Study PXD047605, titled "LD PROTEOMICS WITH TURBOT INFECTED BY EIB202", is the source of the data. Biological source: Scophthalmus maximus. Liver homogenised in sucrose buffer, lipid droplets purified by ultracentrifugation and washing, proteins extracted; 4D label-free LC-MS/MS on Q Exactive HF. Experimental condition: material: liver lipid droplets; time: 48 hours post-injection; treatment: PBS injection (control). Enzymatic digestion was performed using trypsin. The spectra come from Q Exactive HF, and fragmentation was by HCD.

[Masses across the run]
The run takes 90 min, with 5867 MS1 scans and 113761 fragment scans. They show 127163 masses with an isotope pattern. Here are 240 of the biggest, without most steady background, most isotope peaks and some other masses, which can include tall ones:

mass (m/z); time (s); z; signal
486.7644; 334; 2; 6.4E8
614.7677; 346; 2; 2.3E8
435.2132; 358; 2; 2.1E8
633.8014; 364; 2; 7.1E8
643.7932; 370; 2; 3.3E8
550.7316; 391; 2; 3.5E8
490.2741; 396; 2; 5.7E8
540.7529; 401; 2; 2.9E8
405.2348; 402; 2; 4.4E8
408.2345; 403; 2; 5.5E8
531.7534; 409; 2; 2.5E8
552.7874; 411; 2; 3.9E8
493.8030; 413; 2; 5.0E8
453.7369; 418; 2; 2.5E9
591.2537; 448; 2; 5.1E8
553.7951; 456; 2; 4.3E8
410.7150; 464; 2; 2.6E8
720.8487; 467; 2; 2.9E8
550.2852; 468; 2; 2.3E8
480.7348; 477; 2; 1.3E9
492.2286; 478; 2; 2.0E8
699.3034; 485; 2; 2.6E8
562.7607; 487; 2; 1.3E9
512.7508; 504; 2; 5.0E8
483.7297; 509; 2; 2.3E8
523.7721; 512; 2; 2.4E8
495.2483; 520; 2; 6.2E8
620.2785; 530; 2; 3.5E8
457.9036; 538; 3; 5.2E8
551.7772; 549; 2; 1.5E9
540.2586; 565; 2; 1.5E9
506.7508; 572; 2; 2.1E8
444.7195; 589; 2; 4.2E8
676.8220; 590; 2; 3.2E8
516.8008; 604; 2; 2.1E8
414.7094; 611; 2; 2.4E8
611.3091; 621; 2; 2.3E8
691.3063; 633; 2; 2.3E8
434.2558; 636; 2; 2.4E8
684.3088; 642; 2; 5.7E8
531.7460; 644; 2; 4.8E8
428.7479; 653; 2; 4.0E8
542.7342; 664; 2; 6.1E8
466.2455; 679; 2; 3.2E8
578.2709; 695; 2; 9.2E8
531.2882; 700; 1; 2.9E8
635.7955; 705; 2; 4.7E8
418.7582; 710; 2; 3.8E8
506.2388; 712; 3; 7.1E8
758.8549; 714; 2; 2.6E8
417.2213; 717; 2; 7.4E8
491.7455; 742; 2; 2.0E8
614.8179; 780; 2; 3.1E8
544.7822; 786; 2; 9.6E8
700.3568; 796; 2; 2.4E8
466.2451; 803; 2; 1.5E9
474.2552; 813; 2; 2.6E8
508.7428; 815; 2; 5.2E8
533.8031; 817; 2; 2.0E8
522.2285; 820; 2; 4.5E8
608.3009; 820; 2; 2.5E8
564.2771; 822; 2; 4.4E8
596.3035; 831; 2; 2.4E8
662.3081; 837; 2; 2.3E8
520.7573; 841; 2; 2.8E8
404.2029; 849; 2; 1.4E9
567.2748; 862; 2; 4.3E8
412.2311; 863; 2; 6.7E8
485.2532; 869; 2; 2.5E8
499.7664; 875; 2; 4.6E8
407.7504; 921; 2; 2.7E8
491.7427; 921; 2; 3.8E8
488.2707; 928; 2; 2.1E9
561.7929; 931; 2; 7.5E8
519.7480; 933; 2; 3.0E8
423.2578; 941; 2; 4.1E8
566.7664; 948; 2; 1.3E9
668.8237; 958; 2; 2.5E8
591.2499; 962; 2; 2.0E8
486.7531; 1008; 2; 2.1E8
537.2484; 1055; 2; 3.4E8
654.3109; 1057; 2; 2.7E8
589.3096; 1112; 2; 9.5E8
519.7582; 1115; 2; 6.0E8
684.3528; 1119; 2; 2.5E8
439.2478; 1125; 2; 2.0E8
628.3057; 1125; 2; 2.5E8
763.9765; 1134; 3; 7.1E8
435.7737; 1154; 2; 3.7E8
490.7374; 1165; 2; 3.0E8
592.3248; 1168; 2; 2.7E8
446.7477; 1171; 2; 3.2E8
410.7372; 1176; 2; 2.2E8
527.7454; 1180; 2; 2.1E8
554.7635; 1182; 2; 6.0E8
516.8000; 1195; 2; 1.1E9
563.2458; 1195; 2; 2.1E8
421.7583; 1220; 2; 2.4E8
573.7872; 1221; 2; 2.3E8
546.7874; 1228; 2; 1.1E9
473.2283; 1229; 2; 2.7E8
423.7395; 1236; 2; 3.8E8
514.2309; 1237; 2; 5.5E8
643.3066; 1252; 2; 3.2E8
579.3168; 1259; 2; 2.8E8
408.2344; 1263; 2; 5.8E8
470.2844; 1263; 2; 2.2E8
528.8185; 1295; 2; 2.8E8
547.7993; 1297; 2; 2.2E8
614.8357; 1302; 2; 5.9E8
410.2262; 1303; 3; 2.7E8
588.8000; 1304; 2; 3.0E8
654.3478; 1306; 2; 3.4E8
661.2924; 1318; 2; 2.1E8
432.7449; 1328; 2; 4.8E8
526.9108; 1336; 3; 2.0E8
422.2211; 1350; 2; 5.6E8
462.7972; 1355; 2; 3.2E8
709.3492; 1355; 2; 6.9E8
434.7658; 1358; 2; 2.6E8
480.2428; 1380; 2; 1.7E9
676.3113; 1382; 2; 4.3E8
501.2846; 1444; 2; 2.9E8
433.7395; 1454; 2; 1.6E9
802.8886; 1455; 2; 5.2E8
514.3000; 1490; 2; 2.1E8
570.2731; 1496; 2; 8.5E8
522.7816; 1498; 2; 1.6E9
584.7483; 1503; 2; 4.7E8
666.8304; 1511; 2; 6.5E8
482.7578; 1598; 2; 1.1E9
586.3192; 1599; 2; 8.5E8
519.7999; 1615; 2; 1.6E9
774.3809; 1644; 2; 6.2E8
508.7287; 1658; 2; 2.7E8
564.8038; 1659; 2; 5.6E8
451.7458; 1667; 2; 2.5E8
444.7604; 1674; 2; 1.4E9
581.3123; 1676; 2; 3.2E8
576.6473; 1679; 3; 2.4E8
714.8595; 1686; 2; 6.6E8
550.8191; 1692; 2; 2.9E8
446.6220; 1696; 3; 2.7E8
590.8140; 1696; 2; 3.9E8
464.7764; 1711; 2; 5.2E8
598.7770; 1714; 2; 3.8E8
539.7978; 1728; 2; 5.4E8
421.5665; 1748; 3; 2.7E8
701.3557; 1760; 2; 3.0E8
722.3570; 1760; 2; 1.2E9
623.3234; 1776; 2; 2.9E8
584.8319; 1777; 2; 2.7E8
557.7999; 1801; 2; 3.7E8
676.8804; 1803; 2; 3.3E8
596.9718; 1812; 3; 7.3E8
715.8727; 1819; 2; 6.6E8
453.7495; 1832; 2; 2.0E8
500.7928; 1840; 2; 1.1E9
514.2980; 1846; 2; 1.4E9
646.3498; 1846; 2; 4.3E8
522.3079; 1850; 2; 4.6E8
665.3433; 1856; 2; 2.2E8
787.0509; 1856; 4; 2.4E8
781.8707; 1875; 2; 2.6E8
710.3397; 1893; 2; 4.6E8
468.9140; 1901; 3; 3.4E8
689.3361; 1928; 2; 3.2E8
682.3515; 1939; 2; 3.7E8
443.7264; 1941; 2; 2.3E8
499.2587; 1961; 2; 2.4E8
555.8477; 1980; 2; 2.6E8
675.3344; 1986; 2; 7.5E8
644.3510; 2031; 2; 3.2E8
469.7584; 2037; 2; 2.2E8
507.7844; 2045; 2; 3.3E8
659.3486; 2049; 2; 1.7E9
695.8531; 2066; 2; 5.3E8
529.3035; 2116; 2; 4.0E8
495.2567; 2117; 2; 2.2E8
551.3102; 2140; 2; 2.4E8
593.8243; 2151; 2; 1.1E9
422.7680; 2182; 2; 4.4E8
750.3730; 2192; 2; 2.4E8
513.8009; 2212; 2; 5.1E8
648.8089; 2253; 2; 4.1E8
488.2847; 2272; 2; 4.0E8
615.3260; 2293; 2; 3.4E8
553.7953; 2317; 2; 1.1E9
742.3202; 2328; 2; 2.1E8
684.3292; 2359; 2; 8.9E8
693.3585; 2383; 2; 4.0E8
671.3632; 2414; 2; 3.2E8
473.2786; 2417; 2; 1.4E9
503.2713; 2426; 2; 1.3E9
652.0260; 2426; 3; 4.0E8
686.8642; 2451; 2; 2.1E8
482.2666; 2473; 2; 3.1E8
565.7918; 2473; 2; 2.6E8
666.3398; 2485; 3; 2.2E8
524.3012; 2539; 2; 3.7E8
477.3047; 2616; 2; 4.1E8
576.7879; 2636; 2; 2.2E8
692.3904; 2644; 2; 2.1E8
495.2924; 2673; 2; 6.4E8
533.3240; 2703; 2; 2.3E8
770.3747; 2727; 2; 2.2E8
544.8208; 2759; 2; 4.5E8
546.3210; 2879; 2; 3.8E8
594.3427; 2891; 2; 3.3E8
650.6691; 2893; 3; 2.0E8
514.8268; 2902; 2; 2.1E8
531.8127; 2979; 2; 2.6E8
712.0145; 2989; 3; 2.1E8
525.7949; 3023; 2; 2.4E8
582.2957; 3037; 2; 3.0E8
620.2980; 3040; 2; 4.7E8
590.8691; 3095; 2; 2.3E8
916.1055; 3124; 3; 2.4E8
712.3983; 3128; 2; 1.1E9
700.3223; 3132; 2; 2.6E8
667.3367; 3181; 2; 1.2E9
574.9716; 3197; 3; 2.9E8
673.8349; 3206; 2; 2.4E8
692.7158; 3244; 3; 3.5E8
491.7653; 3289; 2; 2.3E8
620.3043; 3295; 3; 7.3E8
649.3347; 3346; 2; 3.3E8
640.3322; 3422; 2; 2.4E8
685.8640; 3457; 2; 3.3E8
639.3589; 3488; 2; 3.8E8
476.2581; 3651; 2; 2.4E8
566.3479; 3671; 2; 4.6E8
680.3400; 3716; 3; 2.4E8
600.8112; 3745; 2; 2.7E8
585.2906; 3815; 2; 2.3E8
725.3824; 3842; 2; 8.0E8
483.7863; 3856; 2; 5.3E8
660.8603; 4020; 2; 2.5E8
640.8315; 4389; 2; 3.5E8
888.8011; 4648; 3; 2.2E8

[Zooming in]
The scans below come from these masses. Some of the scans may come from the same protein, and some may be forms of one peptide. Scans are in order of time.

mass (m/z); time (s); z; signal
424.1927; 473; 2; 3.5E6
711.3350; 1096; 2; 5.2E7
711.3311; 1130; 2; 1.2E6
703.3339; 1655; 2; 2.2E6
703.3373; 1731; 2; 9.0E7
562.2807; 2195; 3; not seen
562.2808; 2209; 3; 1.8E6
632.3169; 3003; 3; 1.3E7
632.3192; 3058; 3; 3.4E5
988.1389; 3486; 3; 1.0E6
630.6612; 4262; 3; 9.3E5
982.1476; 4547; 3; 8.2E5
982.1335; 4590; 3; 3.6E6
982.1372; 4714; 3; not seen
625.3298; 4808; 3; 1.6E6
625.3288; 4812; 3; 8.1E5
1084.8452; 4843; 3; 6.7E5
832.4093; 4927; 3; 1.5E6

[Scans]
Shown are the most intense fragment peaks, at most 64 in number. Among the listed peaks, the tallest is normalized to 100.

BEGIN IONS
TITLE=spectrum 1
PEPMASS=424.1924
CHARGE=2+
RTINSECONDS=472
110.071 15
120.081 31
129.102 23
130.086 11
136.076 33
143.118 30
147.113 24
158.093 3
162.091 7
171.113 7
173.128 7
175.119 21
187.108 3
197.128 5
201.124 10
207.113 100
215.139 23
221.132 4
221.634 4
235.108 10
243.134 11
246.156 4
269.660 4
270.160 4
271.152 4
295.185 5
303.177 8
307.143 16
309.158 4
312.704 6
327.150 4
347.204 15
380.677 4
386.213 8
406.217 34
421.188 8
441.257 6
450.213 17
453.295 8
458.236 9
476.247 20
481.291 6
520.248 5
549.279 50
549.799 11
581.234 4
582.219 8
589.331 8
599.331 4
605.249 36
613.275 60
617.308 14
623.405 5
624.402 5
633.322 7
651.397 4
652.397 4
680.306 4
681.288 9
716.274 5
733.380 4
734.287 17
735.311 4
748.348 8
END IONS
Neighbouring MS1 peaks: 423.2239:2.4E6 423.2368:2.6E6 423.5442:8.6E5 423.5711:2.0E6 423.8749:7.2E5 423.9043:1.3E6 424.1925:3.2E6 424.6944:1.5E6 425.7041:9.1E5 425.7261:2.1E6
Interpretation: IEDAEDR
Est. probability: 45%
Other contenders: something else - 55%
Source protein: Tropomyosin alpha-1 chain isoform 3 (SMAX5B_006449, A0A2U9BIP5), if the peptide is right
Interpreted peaks:
ion	m/z
y1-17	158.093
y1	175.119
a2	215.139
b2	243.134
y5	605.249
y6-18	716.274
y6	734.287
Apparently also in the isolation window: AVNRPIPVNC(cam)K (3+, m/z 423.24): y1 147.113, b2 171.113, y2 307.143, y3 421.188, b4 441.257, y5 617.308, b6 651.397

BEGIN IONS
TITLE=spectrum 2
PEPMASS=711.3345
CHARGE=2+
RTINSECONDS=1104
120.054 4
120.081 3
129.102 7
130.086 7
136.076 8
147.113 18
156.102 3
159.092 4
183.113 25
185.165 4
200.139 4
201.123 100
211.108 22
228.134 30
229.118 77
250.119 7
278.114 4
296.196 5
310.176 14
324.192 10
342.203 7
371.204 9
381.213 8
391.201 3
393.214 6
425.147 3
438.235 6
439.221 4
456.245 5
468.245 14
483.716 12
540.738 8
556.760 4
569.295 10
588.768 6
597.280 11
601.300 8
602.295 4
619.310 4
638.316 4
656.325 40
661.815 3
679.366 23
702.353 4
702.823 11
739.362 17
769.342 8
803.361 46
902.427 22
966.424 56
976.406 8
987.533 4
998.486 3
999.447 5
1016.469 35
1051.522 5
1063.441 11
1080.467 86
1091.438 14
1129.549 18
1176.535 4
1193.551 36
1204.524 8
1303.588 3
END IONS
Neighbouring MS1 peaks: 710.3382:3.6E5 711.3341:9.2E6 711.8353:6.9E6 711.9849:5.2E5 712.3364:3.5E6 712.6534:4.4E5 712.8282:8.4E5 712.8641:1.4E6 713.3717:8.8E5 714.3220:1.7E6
Interpretation: EVINYM(ox)STSAYK
Est. probability: 99%
Other contenders: none
Source protein: Uncharacterized protein (LOC118308771, A0A8D2ZLD2)
Interpreted peaks:
ion	m/z
y1-18	129.102
y1-17	130.086
imm Y	136.076
y1	147.113
IN-28 internal	200.139
a2	201.123
b2-18	211.108
IN internal	228.134
b2	229.118
NY-28 internal	250.119
NY internal	278.114
y2	310.176
b3-18	324.192
b3	342.203
y3	381.213
NYM(ox) internal	425.147
b4-18	438.235
b4-17	439.221
b4	456.245
y4	468.245
y8^2+	483.716
y9^2+	540.738
y5	569.295
y10-17^2+	588.768
y10^2+	597.280
b5-18	601.300
b5	619.310
y6-18	638.316
y6	656.325
precursor-17^2+	702.823
y7-64	739.362
y7	803.361
y8-64	902.427
y8	966.424
y9-64	1016.469
y9-17	1063.441
y9	1080.467
y10-64	1129.549
y10-17	1176.535
y10	1193.551

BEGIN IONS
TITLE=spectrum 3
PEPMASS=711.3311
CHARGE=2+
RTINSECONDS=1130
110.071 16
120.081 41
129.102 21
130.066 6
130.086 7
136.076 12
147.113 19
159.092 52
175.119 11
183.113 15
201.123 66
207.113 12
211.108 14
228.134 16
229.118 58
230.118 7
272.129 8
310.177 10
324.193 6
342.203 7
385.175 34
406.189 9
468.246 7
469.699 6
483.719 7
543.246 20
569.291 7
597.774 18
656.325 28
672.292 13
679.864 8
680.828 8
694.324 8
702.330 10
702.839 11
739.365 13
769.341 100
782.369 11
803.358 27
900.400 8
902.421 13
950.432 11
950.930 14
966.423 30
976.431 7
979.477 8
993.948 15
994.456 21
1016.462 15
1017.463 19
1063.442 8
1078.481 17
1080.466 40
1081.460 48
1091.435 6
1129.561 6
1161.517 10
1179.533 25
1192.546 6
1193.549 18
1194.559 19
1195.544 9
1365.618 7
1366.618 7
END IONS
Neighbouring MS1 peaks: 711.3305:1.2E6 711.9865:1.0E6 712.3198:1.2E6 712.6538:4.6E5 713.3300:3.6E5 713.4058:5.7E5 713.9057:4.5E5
Same precursor as scan 2 and at about the same time. Recurring here: that scan's y4, y5, y6, y7, y8, y8^2+, y9 and y10.
Interpretation: EVINYM(ox)STSAYK
Est. probability: 90%
Other contenders: none
Source protein: Uncharacterized protein (LOC118308771, A0A8D2ZLD2)
Interpreted peaks:
ion	m/z
y1-18	129.102
y1-17	130.086
imm Y	136.076
y1	147.113
a2	201.123
b2-18	211.108
b2	229.118
y2	310.177
b3-18	324.193
b3	342.203
y4	468.246
y8^2+	483.719
y5	569.291
y6	656.325
precursor-18^2+	702.330
y7-64	739.365
y7	803.358
y8-64	902.421
y8	966.423
y9-64	1016.462
y9-64 iso1	1017.463
y9-17	1063.442
y9	1080.466
y9 iso1	1081.460
y10	1193.549
y10 iso1	1194.559
Apparently also in the isolation window: FSTLDRDQDTWPEHC(cam)AR (3+, m/z 711.98): y1 175.119, y3 406.189, y4 543.246, y5 672.292, y6 769.341, b9 1078.481, b10 1179.533

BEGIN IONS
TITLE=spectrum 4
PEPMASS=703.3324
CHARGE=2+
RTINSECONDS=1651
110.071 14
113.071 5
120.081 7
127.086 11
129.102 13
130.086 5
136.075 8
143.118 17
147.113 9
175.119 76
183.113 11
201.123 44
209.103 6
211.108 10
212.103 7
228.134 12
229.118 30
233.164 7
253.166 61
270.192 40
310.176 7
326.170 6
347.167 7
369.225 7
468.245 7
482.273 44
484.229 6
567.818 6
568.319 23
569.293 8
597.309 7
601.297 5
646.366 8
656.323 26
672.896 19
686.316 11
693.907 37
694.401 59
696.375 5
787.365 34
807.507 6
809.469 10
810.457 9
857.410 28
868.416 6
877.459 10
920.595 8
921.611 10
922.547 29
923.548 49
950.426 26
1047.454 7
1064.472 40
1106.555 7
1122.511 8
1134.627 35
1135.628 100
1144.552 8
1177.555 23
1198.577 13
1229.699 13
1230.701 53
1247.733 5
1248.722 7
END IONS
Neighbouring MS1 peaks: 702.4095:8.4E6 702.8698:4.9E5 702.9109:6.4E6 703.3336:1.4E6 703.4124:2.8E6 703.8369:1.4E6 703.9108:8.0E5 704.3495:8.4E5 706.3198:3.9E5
Compared with scan 3, this peptide measures about 16.00 Da lighter. The peaks in common include scan 3's b2, y1, y2, y4, y5 and y6. Moved by the same mass: that scan's y7 to 787.365, y8 to 950.426, y9 to 1064.472, y10 to 1177.555.
Interpretation: EVINYMSTSAYK
Est. probability: 90%
Other contenders: none
Source protein: Uncharacterized protein (LOC118308771, A0A8D2ZLD2)
Interpreted peaks:
ion	m/z
y1-18	129.102
y1-17	130.086
imm Y	136.075
y1	147.113
a2	201.123
b2-18	211.108
b2	229.118
y2	310.176
y4	468.245
y5	569.293
b5-18	601.297
y6	656.323
y7	787.365
y8	950.426
y9-17	1047.454
y9	1064.472
y10	1177.555

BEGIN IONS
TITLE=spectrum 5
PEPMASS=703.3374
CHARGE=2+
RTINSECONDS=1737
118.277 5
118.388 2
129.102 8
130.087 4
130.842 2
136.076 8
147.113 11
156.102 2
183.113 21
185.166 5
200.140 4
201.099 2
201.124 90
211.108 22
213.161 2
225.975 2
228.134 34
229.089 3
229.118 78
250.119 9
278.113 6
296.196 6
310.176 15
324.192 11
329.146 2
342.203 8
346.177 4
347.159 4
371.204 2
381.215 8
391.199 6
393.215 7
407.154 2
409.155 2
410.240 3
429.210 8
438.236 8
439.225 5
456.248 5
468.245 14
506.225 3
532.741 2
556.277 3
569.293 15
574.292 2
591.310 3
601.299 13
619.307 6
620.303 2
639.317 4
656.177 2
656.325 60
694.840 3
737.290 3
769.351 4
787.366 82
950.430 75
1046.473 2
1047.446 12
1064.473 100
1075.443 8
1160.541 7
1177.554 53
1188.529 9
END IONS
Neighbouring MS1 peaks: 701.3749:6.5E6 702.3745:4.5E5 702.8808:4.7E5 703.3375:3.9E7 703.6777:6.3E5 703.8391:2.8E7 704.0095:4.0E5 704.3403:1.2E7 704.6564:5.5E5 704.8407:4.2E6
The same precursor as scan 4. Shared peaks include that scan's y2, y4, y5, y6, y7, y8, y9 and y10.
Interpretation: EVINYMSTSAYK
Est. probability: 99%
Other contenders: none
Source protein: Uncharacterized protein (LOC118308771, A0A8D2ZLD2)
Interpreted peaks:
ion	m/z
y1-18	129.102
y1-17	130.087
imm Y	136.076
y1	147.113
VI-28 internal	185.166
IN-28 internal	200.140
a2	201.124
b2-18	211.108
VI internal	213.161
IN internal	228.134
b2	229.118
NY-28 internal	250.119
NY internal	278.113
y2	310.176
b3-18	324.192
b3	342.203
STSA internal	347.159
y3	381.215
INY internal	391.199
NYM internal	409.155
b4-18	438.236
b4	456.248
y4	468.245
y9^2+	532.741
y5	569.293
a5	591.310
b5-18	601.299
b5	619.307
y6	656.325
y7-18	769.351
y7	787.366
y8	950.430
y9-17	1047.446
y9	1064.473
y10	1177.554

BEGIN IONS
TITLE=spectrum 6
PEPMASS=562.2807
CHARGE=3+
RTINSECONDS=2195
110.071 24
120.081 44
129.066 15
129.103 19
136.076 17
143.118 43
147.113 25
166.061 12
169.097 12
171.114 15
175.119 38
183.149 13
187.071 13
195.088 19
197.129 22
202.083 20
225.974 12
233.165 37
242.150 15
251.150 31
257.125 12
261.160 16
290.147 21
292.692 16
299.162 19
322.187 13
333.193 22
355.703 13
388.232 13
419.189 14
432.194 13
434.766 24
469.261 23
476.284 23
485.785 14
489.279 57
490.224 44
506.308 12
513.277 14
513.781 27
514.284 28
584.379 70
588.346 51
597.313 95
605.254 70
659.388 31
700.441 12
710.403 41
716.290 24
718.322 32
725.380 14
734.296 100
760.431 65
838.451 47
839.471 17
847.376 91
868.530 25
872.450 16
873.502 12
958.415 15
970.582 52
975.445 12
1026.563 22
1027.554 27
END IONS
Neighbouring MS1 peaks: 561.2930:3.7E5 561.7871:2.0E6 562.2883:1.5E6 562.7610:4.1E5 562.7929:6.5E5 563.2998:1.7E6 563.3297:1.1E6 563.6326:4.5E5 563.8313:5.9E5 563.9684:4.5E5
Interpretation: IHAFQLQIEDAEDR
Est. probability: 99%
Other contenders: none
Source protein: Tropomyosin alpha-1 chain isoform 3 (SMAX5B_006449, A0A2U9BIP5)
Interpreted peaks:
ion	m/z
imm H	110.071
imm F	120.081
y1	175.119
DA internal	187.071
QL internal	242.150
b2	251.150
y2	290.147
b5^2+	299.162
b3	322.187
b6^2+	355.703
y3	419.189
b4	469.261
b8^2+	476.284
y4	490.224
b5	597.313
y5	605.254
b6	710.403
y6-18	716.290
y6	734.296
b7	838.451
y7	847.376
y8-17	958.415
y8	975.445

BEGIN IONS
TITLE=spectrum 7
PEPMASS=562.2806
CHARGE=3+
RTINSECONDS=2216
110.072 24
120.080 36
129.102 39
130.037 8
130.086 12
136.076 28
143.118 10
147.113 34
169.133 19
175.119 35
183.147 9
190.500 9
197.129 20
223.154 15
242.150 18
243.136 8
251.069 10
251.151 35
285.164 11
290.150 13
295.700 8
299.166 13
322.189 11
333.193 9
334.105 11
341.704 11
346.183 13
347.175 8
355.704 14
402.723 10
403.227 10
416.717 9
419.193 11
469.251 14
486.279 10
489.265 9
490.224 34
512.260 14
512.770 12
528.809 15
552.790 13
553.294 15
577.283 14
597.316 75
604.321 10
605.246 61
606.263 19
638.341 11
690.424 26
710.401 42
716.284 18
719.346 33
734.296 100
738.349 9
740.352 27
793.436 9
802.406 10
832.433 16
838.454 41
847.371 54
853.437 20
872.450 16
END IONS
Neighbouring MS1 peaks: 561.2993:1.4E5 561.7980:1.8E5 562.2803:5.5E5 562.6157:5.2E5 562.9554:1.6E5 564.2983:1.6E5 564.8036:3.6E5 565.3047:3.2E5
The same precursor as scan 6 and at about the same time. The peaks in common include scan 6's b7, y1, y2, y3, y4, y5, y6 and y7.
Interpretation: IHAFQLQIEDAEDR
Est. probability: 99%
Other contenders: none
Source protein: Tropomyosin alpha-1 chain isoform 3 (SMAX5B_006449, A0A2U9BIP5)
Interpreted peaks:
ion	m/z
imm H	110.072
imm F	120.080
y1	175.119
a2	223.154
QL internal	242.150
IE internal	243.136
b2	251.151
y2	290.150
b5^2+	299.166
b3	322.189
AFQ internal	347.175
b6^2+	355.704
y3	419.193
b4	469.251
y4	490.224
b5	597.316
y5	605.246
b6	710.401
y6-18	716.284
y6	734.296
b7	838.454
y7	847.371

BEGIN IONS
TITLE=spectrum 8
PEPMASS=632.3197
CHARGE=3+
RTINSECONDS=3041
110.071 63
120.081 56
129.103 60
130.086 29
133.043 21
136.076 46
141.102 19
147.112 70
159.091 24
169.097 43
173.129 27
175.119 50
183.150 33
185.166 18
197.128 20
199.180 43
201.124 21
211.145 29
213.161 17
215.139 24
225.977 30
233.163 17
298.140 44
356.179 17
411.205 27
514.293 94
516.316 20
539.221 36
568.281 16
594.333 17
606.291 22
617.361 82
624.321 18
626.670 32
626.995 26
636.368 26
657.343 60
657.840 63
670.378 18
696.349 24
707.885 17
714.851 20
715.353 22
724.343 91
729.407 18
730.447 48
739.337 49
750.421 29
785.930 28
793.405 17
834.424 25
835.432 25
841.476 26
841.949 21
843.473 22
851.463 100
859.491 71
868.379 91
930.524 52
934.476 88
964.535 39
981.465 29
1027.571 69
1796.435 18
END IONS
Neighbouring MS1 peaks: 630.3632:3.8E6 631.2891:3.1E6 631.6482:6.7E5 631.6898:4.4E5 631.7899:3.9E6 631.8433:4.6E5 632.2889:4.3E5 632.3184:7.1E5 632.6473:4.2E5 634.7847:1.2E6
Interpretation: GSDHAASLEPAELTELVR
Est. probability: 99%
Other contenders: none
Source protein: N-acetylneuraminate-9-phosphate synthase (F2P81_010495, A0A6A4T314)
Interpreted peaks:
ion	m/z
imm H	110.071
y1	175.119
EPA internal	298.140
y9^2+	514.293
y4	516.316
b6	539.221
y5	617.361
y6	730.447
b8	739.337
y7-18	841.476
y7	859.491
b9	868.379
y8	930.524
y9	1027.571

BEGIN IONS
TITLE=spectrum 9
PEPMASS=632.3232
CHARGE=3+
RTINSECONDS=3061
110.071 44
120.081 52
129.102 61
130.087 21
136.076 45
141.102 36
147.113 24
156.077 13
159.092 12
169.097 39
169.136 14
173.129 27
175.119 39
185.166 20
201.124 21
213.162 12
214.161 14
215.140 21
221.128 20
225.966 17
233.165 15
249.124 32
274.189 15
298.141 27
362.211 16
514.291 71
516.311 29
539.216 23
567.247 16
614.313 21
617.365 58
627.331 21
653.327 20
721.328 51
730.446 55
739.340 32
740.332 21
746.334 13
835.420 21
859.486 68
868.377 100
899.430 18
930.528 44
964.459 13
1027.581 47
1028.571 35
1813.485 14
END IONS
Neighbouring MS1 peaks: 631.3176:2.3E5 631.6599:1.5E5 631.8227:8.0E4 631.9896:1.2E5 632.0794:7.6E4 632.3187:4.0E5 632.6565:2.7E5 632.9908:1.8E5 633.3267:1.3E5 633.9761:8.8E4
Same precursor as scan 8 and at about the same time. The peaks in common include scan 8's y1, y4, y5, y6, y7, y8, y9 and y9^2+.
Interpretation: GSDHAASLEPAELTELVR
Est. probability: 99%
Other contenders: none
Source protein: N-acetylneuraminate-9-phosphate synthase (F2P81_010495, A0A6A4T314)
Interpreted peaks:
ion	m/z
imm H	110.071
PA-28 internal	141.102
PA internal	169.097
SL-28 internal	173.129
y1	175.119
LV-28 internal	185.166
SL internal	201.124
LV internal	213.162
LT internal	215.140
y2	274.189
EPA internal	298.141
y9^2+	514.291
y4	516.311
b6	539.216
y5	617.365
b8-18	721.328
y6	730.446
b8	739.340
y7	859.486
b9	868.377
y8	930.528
y9	1027.581

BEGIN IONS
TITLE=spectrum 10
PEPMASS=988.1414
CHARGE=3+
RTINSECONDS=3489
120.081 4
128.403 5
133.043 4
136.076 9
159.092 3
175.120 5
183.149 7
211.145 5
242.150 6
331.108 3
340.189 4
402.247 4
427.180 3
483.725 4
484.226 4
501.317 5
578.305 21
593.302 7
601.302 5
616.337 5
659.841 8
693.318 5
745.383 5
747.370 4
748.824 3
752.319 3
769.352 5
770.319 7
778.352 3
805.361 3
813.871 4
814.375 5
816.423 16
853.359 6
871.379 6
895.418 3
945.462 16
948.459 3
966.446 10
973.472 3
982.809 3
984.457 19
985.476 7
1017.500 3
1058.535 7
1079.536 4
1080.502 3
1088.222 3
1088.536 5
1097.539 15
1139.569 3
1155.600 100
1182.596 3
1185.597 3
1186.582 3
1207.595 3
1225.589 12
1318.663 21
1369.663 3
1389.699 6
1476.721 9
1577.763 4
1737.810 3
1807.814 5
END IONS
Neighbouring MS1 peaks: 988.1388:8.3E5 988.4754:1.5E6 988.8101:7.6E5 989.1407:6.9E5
Interpretation: EHNQNFTILQC(cam)TSAYPLEAEDVNLR
Est. probability: 99%
Other contenders: none
Source protein: N-acetylneuraminate-9-phosphate synthase (F2P81_010495, A0A6A4T314)
Interpreted peaks:
ion	m/z
imm F	120.081
imm C(cam)	133.043
imm Y	136.076
y1	175.120
PL-28 internal	183.149
PL internal	211.145
LQ internal	242.150
PLE internal	340.189
y3	402.247
b7-18^2+	427.180
b8-18^2+	483.725
b8-17^2+	484.226
y4	501.317
y10^2+	578.305
y5	616.337
y11^2+	659.841
b11^2+	693.318
y6	745.383
b6-18	752.319
b6	770.319
b13-18^2+	778.352
b14-18^2+	813.871
b14-17^2+	814.375
y7	816.423
b7-18	853.359
b7	871.379
b15-18^2+	895.418
y8	945.462
b8-18	966.446
b8	984.457
y9	1058.535
b9-18	1079.536
b9-17	1080.502
y19-17^2+	1088.536
b9	1097.539
y10	1155.600
b10-18	1207.595
b10	1225.589
y11	1318.663
y12	1389.699
y13	1476.721
y14	1577.763
y15	1737.810
b15	1807.814

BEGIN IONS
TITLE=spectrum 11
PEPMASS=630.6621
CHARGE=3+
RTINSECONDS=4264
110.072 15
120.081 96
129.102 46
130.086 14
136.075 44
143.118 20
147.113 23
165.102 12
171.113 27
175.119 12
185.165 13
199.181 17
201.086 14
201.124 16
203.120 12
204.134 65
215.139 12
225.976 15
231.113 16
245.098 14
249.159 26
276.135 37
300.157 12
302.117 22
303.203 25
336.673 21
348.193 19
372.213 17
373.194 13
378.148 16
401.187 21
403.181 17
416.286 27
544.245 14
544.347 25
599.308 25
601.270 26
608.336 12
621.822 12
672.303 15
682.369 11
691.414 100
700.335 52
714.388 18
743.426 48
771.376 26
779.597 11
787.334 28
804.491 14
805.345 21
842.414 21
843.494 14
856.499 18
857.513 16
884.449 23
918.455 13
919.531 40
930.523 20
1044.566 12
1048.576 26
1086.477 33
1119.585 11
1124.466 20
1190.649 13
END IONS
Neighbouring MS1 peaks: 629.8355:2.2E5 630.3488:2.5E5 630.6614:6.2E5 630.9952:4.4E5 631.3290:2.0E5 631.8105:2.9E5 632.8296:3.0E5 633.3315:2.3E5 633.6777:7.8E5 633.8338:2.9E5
Interpretation: VAEPM(ox)GVAAEDIFQLVGK
Est. probability: 99%
Other contenders: none
Source protein: N-acetylneuraminate-9-phosphate synthase (F2P81_010495, A0A6A4T314)
Interpreted peaks:
ion	m/z
imm F	120.081
y1-18	129.102
y1-17	130.086
a2	143.118
y1	147.113
b2	171.113
AE internal	201.086
y2	204.134
PM(ox) internal	245.098
FQ internal	276.135
b3	300.157
PM(ox)G internal	302.117
y3	303.203
PM(ox)GV internal	401.187
y4	416.286
b5	544.245
y5	544.347
b6	601.270
y6	691.414
b7	700.335
b8	771.376
y7	804.491
b9	842.414
y8	919.531
y9	1048.576
b11	1086.477
y10	1119.585
y11	1190.649

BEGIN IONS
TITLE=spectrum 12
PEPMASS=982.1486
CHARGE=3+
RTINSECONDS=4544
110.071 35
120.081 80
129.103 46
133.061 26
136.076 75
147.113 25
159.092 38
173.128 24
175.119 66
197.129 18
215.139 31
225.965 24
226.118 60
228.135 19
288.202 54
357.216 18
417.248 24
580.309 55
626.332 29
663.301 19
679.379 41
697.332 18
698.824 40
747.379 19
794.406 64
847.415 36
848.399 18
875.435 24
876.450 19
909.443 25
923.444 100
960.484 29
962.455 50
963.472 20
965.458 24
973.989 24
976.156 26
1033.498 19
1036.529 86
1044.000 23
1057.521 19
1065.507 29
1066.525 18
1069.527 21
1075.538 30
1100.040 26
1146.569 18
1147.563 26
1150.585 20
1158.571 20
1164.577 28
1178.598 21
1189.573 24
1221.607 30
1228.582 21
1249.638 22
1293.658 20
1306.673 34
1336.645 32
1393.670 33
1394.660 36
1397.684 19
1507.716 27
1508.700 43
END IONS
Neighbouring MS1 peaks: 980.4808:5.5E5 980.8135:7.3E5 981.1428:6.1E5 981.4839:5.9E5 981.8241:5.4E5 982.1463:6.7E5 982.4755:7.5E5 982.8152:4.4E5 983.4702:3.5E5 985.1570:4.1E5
Interpretation: GSVLTWSDINYSLNGDGQLEDVYEIR via the M+1 peak
Est. probability: 55%
Other contenders: GSVLTWSDINYSLN(deam)GDGQLEDVYEIR - 35%; something else - 10%
Source protein: Uncharacterized protein (LOC118308771, A0A8D2ZLD2)
Interpreted peaks for the leading candidate:
ion	m/z
imm Y	136.076
imm W	159.092
y1	175.119
LT-18 internal	197.129
LT internal	215.139
b3-18	226.118
IN internal	228.135
y2	288.202
b4	357.216
y3	417.248
y4	580.309
b6-18	626.332
y5	679.379
y12^2+	697.332
y6	794.406
y7	923.444
y8	1036.529
y9-18	1146.569
y9-17	1147.563
y9	1164.577
y10	1221.607
y11	1336.645
y12	1393.670
y13	1507.716

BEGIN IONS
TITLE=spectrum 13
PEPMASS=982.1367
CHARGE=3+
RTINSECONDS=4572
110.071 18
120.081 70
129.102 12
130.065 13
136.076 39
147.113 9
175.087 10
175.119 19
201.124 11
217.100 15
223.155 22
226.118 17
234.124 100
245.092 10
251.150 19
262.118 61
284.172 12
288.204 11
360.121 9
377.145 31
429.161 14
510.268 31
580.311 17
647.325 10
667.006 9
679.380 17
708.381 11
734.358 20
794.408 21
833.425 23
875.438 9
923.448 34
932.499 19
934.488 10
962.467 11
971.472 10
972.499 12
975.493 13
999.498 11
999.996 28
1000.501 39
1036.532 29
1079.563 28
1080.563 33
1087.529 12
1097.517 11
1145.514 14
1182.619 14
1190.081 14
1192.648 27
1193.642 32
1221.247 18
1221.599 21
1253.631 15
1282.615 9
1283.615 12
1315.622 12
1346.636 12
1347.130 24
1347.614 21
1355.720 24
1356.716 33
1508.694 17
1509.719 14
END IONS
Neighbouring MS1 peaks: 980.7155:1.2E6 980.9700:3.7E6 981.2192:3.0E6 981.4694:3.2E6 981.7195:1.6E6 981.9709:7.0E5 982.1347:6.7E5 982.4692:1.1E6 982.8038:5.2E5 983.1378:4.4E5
Interpretation: GSVLTWSDINYSLN(deam)GDGQLEDVYEIR
Est. probability: 85%
Other contenders: something else - 15%
Source protein: Uncharacterized protein (LOC118308771, A0A8D2ZLD2)
Interpreted peaks:
ion	m/z
imm Y	136.076
y1	175.119
b3-18	226.118
y2	288.204
y4	580.311
y5	679.380
y6	794.408
y7	923.448
y8	1036.532
y13	1508.694

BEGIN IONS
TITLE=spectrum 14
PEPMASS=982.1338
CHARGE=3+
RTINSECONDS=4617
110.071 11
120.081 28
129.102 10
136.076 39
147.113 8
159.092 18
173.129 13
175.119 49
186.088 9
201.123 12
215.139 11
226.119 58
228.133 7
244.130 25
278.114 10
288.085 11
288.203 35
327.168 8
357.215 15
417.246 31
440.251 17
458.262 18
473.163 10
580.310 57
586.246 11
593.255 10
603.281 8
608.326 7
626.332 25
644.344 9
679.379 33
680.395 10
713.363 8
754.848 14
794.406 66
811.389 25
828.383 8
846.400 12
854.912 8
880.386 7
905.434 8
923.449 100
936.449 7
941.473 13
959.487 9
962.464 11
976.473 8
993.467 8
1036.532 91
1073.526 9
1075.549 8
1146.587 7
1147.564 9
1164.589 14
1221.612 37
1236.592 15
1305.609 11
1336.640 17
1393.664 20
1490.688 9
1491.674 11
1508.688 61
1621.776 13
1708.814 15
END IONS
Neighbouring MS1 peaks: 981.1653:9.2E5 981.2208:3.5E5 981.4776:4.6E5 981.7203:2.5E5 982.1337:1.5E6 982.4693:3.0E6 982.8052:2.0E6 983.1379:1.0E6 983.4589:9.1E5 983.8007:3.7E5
The same precursor as scan 13. Shared peaks include that scan's y1, y2, y4, y5, y6, y7, y8 and y13.
Interpretation: GSVLTWSDINYSLN(deam)GDGQLEDVYEIR
Est. probability: 99%
Other contenders: none
Source protein: Uncharacterized protein (LOC118308771, A0A8D2ZLD2)
Interpreted peaks:
ion	m/z
imm Y	136.076
imm W	159.092
SL-28 internal	173.129
y1	175.119
GQ internal	186.088
SL internal	201.123
LT internal	215.139
b3-18	226.119
IN internal	228.133
b3	244.130
NY internal	278.114
N(deam)GD internal	288.085
y2	288.203
b4	357.215
y3	417.246
b5-18	440.251
b5	458.262
y4	580.310
b6-18	626.332
b6	644.344
y5	679.379
b7-18	713.363
y13^2+	754.848
y6	794.406
y14^2+	811.389
b8-18	828.383
b8	846.400
y15^2+	854.912
y7-18	905.434
y7	923.449
b9-18	941.473
b9	959.487
y17^2+	993.467
y8	1036.532
b10	1073.526
y9-18	1146.587
y9-17	1147.564
y9	1164.589
y10	1221.612
b11	1236.592
b12-18	1305.609
y11	1336.640
y12	1393.664
y13-18	1490.688
y13-17	1491.674
y13	1508.688
y14	1621.776
y15	1708.814

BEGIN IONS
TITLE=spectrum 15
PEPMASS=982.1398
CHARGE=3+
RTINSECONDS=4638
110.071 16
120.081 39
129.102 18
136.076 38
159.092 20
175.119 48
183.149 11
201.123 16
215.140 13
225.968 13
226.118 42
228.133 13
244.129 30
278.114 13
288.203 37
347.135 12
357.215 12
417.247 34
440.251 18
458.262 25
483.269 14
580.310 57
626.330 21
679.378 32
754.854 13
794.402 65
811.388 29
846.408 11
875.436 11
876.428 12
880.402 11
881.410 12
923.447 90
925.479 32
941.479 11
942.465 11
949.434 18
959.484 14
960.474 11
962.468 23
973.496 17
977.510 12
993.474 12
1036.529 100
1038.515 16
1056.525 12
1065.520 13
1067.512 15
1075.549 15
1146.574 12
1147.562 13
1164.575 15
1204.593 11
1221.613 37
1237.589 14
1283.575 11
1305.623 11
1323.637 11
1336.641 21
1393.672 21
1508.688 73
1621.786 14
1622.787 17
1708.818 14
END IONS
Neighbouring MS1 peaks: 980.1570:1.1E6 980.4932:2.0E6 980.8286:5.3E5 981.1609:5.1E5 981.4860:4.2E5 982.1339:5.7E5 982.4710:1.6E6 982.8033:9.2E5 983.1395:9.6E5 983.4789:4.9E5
Same precursor as scan 13. The peaks in common include that scan's y1, y2, y4, y5, y6, y7, y8 and y13.
Interpretation: GSVLTWSDINYSLN(deam)GDGQLEDVYEIR
Est. probability: 90%
Other contenders: none
Source protein: Uncharacterized protein (LOC118308771, A0A8D2ZLD2)
Interpreted peaks:
ion	m/z
imm Y	136.076
imm W	159.092
y1	175.119
SL internal	201.123
LT internal	215.140
b3-18	226.118
IN internal	228.133
b3	244.129
NY internal	278.114
y2	288.203
b4	357.215
y3	417.247
b5-18	440.251
b5	458.262
y4	580.310
b6-18	626.330
y5	679.378
y13^2+	754.854
y6	794.402
y14^2+	811.388
b8	846.408
y7	923.447
b9-18	941.479
b9	959.484
y8	1036.529
y9-18	1146.574
y9-17	1147.562
y10-17	1204.593
y10	1221.613
b12-18	1305.623
b12	1323.637
y11	1336.641
y12	1393.672
y13	1508.688
y14	1621.786
y14 iso1	1622.787
y15	1708.818

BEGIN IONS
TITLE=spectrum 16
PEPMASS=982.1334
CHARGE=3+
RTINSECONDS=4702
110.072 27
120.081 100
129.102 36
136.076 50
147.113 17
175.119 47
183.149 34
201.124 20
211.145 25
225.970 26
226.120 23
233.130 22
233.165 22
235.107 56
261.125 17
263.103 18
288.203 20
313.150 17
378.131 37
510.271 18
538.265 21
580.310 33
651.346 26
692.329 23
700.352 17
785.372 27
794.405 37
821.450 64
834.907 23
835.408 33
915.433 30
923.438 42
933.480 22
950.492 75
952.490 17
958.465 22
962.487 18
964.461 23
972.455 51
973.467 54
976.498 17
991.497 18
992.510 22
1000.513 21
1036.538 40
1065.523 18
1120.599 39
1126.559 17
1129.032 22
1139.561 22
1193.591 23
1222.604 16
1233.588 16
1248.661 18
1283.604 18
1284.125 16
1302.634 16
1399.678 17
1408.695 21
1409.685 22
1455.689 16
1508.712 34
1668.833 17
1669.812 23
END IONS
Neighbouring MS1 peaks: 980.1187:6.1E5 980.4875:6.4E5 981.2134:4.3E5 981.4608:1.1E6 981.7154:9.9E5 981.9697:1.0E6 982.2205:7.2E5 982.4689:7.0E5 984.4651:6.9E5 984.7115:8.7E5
Same precursor as scan 14. Shared peaks include that scan's y1, y2, y4, y6, y7 and y8.
Interpretation: GSVLTWSDINYSLN(deam)GDGQLEDVYEIR
Est. probability: 65%
Other contenders: GSVLTWSDINYSLNGDGQ(deam)LEDVYEIR - 15%; something else - 20%
Source protein: Uncharacterized protein (LOC118308771, A0A8D2ZLD2)
Interpreted peaks for the leading candidate:
ion	m/z
imm Y	136.076
y1	175.119
b3-18	226.120
y2	288.203
y4	580.310
y6	794.405
y7	923.438
y8	1036.538

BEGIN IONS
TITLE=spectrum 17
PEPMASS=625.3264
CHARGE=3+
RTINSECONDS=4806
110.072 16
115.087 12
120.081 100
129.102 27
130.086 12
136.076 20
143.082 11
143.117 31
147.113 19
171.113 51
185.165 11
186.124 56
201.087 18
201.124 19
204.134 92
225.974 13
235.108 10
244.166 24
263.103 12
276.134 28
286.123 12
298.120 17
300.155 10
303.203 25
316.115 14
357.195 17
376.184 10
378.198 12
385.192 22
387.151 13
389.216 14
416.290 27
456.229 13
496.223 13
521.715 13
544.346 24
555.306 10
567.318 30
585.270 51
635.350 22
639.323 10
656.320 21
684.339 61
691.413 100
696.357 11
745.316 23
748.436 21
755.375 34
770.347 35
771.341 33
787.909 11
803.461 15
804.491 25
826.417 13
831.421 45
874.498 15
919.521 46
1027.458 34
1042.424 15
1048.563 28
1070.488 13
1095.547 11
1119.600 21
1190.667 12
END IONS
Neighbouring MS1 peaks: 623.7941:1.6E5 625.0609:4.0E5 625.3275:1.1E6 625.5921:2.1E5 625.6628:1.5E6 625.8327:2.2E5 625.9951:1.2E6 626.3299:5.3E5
Against scan 11, this peptide measures about 16.01 Da lighter. Shared peaks include that scan's y3, y4, y5, y6, y7, y8, y9 and y10. Shifted by that mass: scan 11's b6 to 585.270, b7 to 684.339, b8 to 755.375, b9 to 826.417, b11 to 1070.488.
Interpretation: VAEPMGVAAEDIFQLVGK
Est. probability: 99%
Other contenders: none
Source protein: N-acetylneuraminate-9-phosphate synthase (F2P81_010495, A0A6A4T314)
Interpreted peaks:
ion	m/z
AA-28 internal	115.087
imm F	120.081
y1-18	129.102
y1-17	130.086
AA internal	143.082
a2	143.117
y1	147.113
b2	171.113
y2-18	186.124
AE internal	201.087
y2	204.134
FQ internal	276.134
PMG internal	286.123
b3	300.155
y3	303.203
AED internal	316.115
DIF internal	376.184
PMGV internal	385.192
AAED internal	387.151
IFQ internal	389.216
y4	416.290
PMGVA internal	456.229
y5	544.346
b6	585.270
b7	684.339
y6	691.413
b8	755.375
y15^2+	787.909
y7	804.491
b9	826.417
y8	919.521
y9	1048.563
b11	1070.488
y10	1119.600

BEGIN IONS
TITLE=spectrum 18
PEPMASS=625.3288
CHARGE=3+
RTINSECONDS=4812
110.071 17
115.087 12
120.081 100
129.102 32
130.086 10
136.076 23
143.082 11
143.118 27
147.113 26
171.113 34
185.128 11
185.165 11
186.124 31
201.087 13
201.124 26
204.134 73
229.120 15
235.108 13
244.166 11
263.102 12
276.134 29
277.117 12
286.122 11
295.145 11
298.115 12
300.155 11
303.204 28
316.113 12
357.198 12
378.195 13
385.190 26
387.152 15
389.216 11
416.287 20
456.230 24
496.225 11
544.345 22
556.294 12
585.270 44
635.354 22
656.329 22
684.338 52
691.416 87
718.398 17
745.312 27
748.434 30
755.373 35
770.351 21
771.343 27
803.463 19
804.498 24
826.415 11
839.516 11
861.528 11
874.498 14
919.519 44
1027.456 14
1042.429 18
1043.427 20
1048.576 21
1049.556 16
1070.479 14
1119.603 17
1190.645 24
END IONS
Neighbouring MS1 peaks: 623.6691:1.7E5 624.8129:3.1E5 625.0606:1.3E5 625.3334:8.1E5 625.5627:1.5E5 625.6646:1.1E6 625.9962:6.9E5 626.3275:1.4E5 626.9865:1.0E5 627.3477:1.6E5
Same precursor as scan 17 and at about the same time. Shared peaks include that scan's y3, y4, y5, y6, y7, y8, y9 and y10.
Interpretation: VAEPMGVAAEDIFQLVGK
Est. probability: 99%
Other contenders: none
Source protein: N-acetylneuraminate-9-phosphate synthase (F2P81_010495, A0A6A4T314)
Interpreted peaks:
ion	m/z
AA-28 internal	115.087
imm F	120.081
y1-18	129.102
y1-17	130.086
AA internal	143.082
a2	143.118
y1	147.113
b2	171.113
y2-18	186.124
AE internal	201.087
DI-28 internal	201.124
y2	204.134
DI internal	229.120
FQ internal	276.134
PMG internal	286.122
b3	300.155
y3	303.204
AED internal	316.113
PMGV internal	385.190
AAED internal	387.152
IFQ internal	389.216
y4	416.287
PMGVA internal	456.230
y5	544.345
b6	585.270
b7	684.338
y6	691.416
b8	755.373
y7	804.498
b9	826.415
y8	919.519
y9	1048.576
b11	1070.479
y10	1119.603
y11	1190.645

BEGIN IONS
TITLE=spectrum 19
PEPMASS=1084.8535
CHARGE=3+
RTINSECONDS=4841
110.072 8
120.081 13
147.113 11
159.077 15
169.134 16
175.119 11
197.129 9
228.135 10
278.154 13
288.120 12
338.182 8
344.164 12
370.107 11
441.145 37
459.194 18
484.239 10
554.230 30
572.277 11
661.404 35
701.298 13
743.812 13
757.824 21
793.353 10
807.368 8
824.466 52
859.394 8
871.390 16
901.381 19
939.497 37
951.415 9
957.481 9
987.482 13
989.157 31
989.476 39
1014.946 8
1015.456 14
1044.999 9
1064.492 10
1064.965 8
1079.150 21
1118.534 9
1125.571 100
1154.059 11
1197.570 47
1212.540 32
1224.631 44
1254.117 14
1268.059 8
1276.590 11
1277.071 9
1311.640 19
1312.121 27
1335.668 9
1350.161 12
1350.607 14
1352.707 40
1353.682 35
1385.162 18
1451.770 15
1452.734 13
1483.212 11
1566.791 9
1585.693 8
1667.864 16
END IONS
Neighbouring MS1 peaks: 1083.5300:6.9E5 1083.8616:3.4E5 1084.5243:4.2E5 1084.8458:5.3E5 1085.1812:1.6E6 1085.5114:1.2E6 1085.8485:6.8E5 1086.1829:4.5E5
Interpretation: TGEPVM(ox)DISAFDGQVTDVQVWDYPLLYR with a sodium ion in place of a proton (+21.982 Da); the site is not settled
Est. probability: 90%
Other contenders: none
Source protein: Uncharacterized protein (LOC118308771, A0A8D2ZLD2)
Interpreted peaks:
ion	m/z
imm F	120.081
b2	159.077
PV-28 internal	169.134
y1	175.119
PV internal	197.129
QV internal	228.135
b3	288.120
y2	338.182
PVM(ox) internal	344.164
PVM(ox)D internal	459.194
b5	484.239
PVM(ox)DI internal	572.277
y5	661.404
y6	824.466
b8	859.394
y7	939.497
y17^2+	1044.999
precursor-17^3+	1079.150
y18^2+	1118.534
y8	1125.571
y19^2+	1154.059
y20^2+	1197.570
y9	1224.631
y21^2+	1254.117
y22^2+	1311.640
y10-17	1335.668
y10	1352.707
y23^2+	1385.162
y11	1451.770
y25^2+	1483.212
y12	1566.791
b15	1585.693
y13	1667.864

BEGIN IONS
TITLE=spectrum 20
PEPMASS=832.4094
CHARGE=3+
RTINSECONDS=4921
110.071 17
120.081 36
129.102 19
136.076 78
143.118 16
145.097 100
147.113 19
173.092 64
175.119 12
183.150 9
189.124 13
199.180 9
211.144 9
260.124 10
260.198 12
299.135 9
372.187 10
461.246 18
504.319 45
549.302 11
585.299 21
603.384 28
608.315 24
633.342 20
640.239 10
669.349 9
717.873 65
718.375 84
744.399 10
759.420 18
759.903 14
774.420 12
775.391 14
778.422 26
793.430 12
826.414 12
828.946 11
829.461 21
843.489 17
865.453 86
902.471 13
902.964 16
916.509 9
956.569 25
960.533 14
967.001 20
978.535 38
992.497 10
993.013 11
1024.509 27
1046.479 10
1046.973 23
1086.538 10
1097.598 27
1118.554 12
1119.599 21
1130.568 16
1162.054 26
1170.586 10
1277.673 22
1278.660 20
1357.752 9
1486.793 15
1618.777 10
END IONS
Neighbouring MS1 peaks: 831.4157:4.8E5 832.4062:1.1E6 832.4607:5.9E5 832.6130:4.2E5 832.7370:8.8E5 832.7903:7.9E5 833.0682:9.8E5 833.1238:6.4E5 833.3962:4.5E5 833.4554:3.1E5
Interpretation: TASGMDEM(ox)AVEFLHELDVPFLK
Est. probability: 90%
Other contenders: none
Source protein: N-acetylneuraminate-9-phosphate synthase (F2P81_010495, A0A6A4T314)
Interpreted peaks:
ion	m/z
imm H	110.071
imm F	120.081
y1-18	129.102
a2	145.097
y1	147.113
b2	173.092
b3	260.124
y2	260.198
b4-18	299.135
y4	504.319
y9^2+	549.302
y5	603.384
y13^2+	793.430
y14^2+	828.946
y15^2+	902.471
y8	960.533
y16^2+	967.001
y17^2+	1024.509
y9	1097.598
y20^2+	1162.054
y11	1357.752
y12	1486.793

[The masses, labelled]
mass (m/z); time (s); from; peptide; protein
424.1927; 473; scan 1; IEDAEDR (only a guess); Tropomyosin alpha-1 chain isoform 3 (A0A2U9BIP5), if the peptide is right
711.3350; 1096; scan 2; EVINYM(ox)STSAYK; Uncharacterized protein (A0A8D2ZLD2)
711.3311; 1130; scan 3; EVINYM(ox)STSAYK; Uncharacterized protein (A0A8D2ZLD2)
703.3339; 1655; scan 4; EVINYMSTSAYK; Uncharacterized protein (A0A8D2ZLD2)
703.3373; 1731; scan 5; EVINYMSTSAYK; Uncharacterized protein (A0A8D2ZLD2)
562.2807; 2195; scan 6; IHAFQLQIEDAEDR; Tropomyosin alpha-1 chain isoform 3 (A0A2U9BIP5)
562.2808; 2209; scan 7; IHAFQLQIEDAEDR; Tropomyosin alpha-1 chain isoform 3 (A0A2U9BIP5)
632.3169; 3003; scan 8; GSDHAASLEPAELTELVR; N-acetylneuraminate-9-phosphate synthase (A0A6A4T314)
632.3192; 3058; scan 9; GSDHAASLEPAELTELVR; N-acetylneuraminate-9-phosphate synthase (A0A6A4T314)
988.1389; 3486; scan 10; EHNQNFTILQC(cam)TSAYPLEAEDVNLR; N-acetylneuraminate-9-phosphate synthase (A0A6A4T314)
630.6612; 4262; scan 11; VAEPM(ox)GVAAEDIFQLVGK; N-acetylneuraminate-9-phosphate synthase (A0A6A4T314)
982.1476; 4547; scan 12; GSVLTWSDINYSLNGDGQLEDVYEIR via the M+1 peak (uncertain); Uncharacterized protein (A0A8D2ZLD2)
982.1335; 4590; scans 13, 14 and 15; GSVLTWSDINYSLN(deam)GDGQLEDVYEIR; Uncharacterized protein (A0A8D2ZLD2)
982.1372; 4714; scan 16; GSVLTWSDINYSLN(deam)GDGQLEDVYEIR (site uncertain); Uncharacterized protein (A0A8D2ZLD2)
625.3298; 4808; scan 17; VAEPMGVAAEDIFQLVGK; N-acetylneuraminate-9-phosphate synthase (A0A6A4T314)
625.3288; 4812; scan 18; VAEPMGVAAEDIFQLVGK; N-acetylneuraminate-9-phosphate synthase (A0A6A4T314)
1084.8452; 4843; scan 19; TGEPVM(ox)DISAFDGQVTDVQVWDYPLLYR and a sodium ion in place of a proton (+21.982 Da), position not fixed by the fragments; Uncharacterized protein (A0A8D2ZLD2)
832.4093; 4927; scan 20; TASGMDEM(ox)AVEFLHELDVPFLK; N-acetylneuraminate-9-phosphate synthase (A0A6A4T314)

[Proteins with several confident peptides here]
- Scans 2, 3, 4, 5, 12, 13, 14, 15, 16 and 19: 3 peptides of Uncharacterized protein (LOC118308771, A0A8D2ZLD2). These scans cover residues 379-418 and 422-447 of its 468 residues.
- Scans 8, 9, 10, 11, 17, 18 and 20: 4 peptides of N-acetylneuraminate-9-phosphate synthase (F2P81_010495, A0A6A4T314). These scans cover residues 386-407, 450-474, 523-540 and 592-609 of its 635 residues.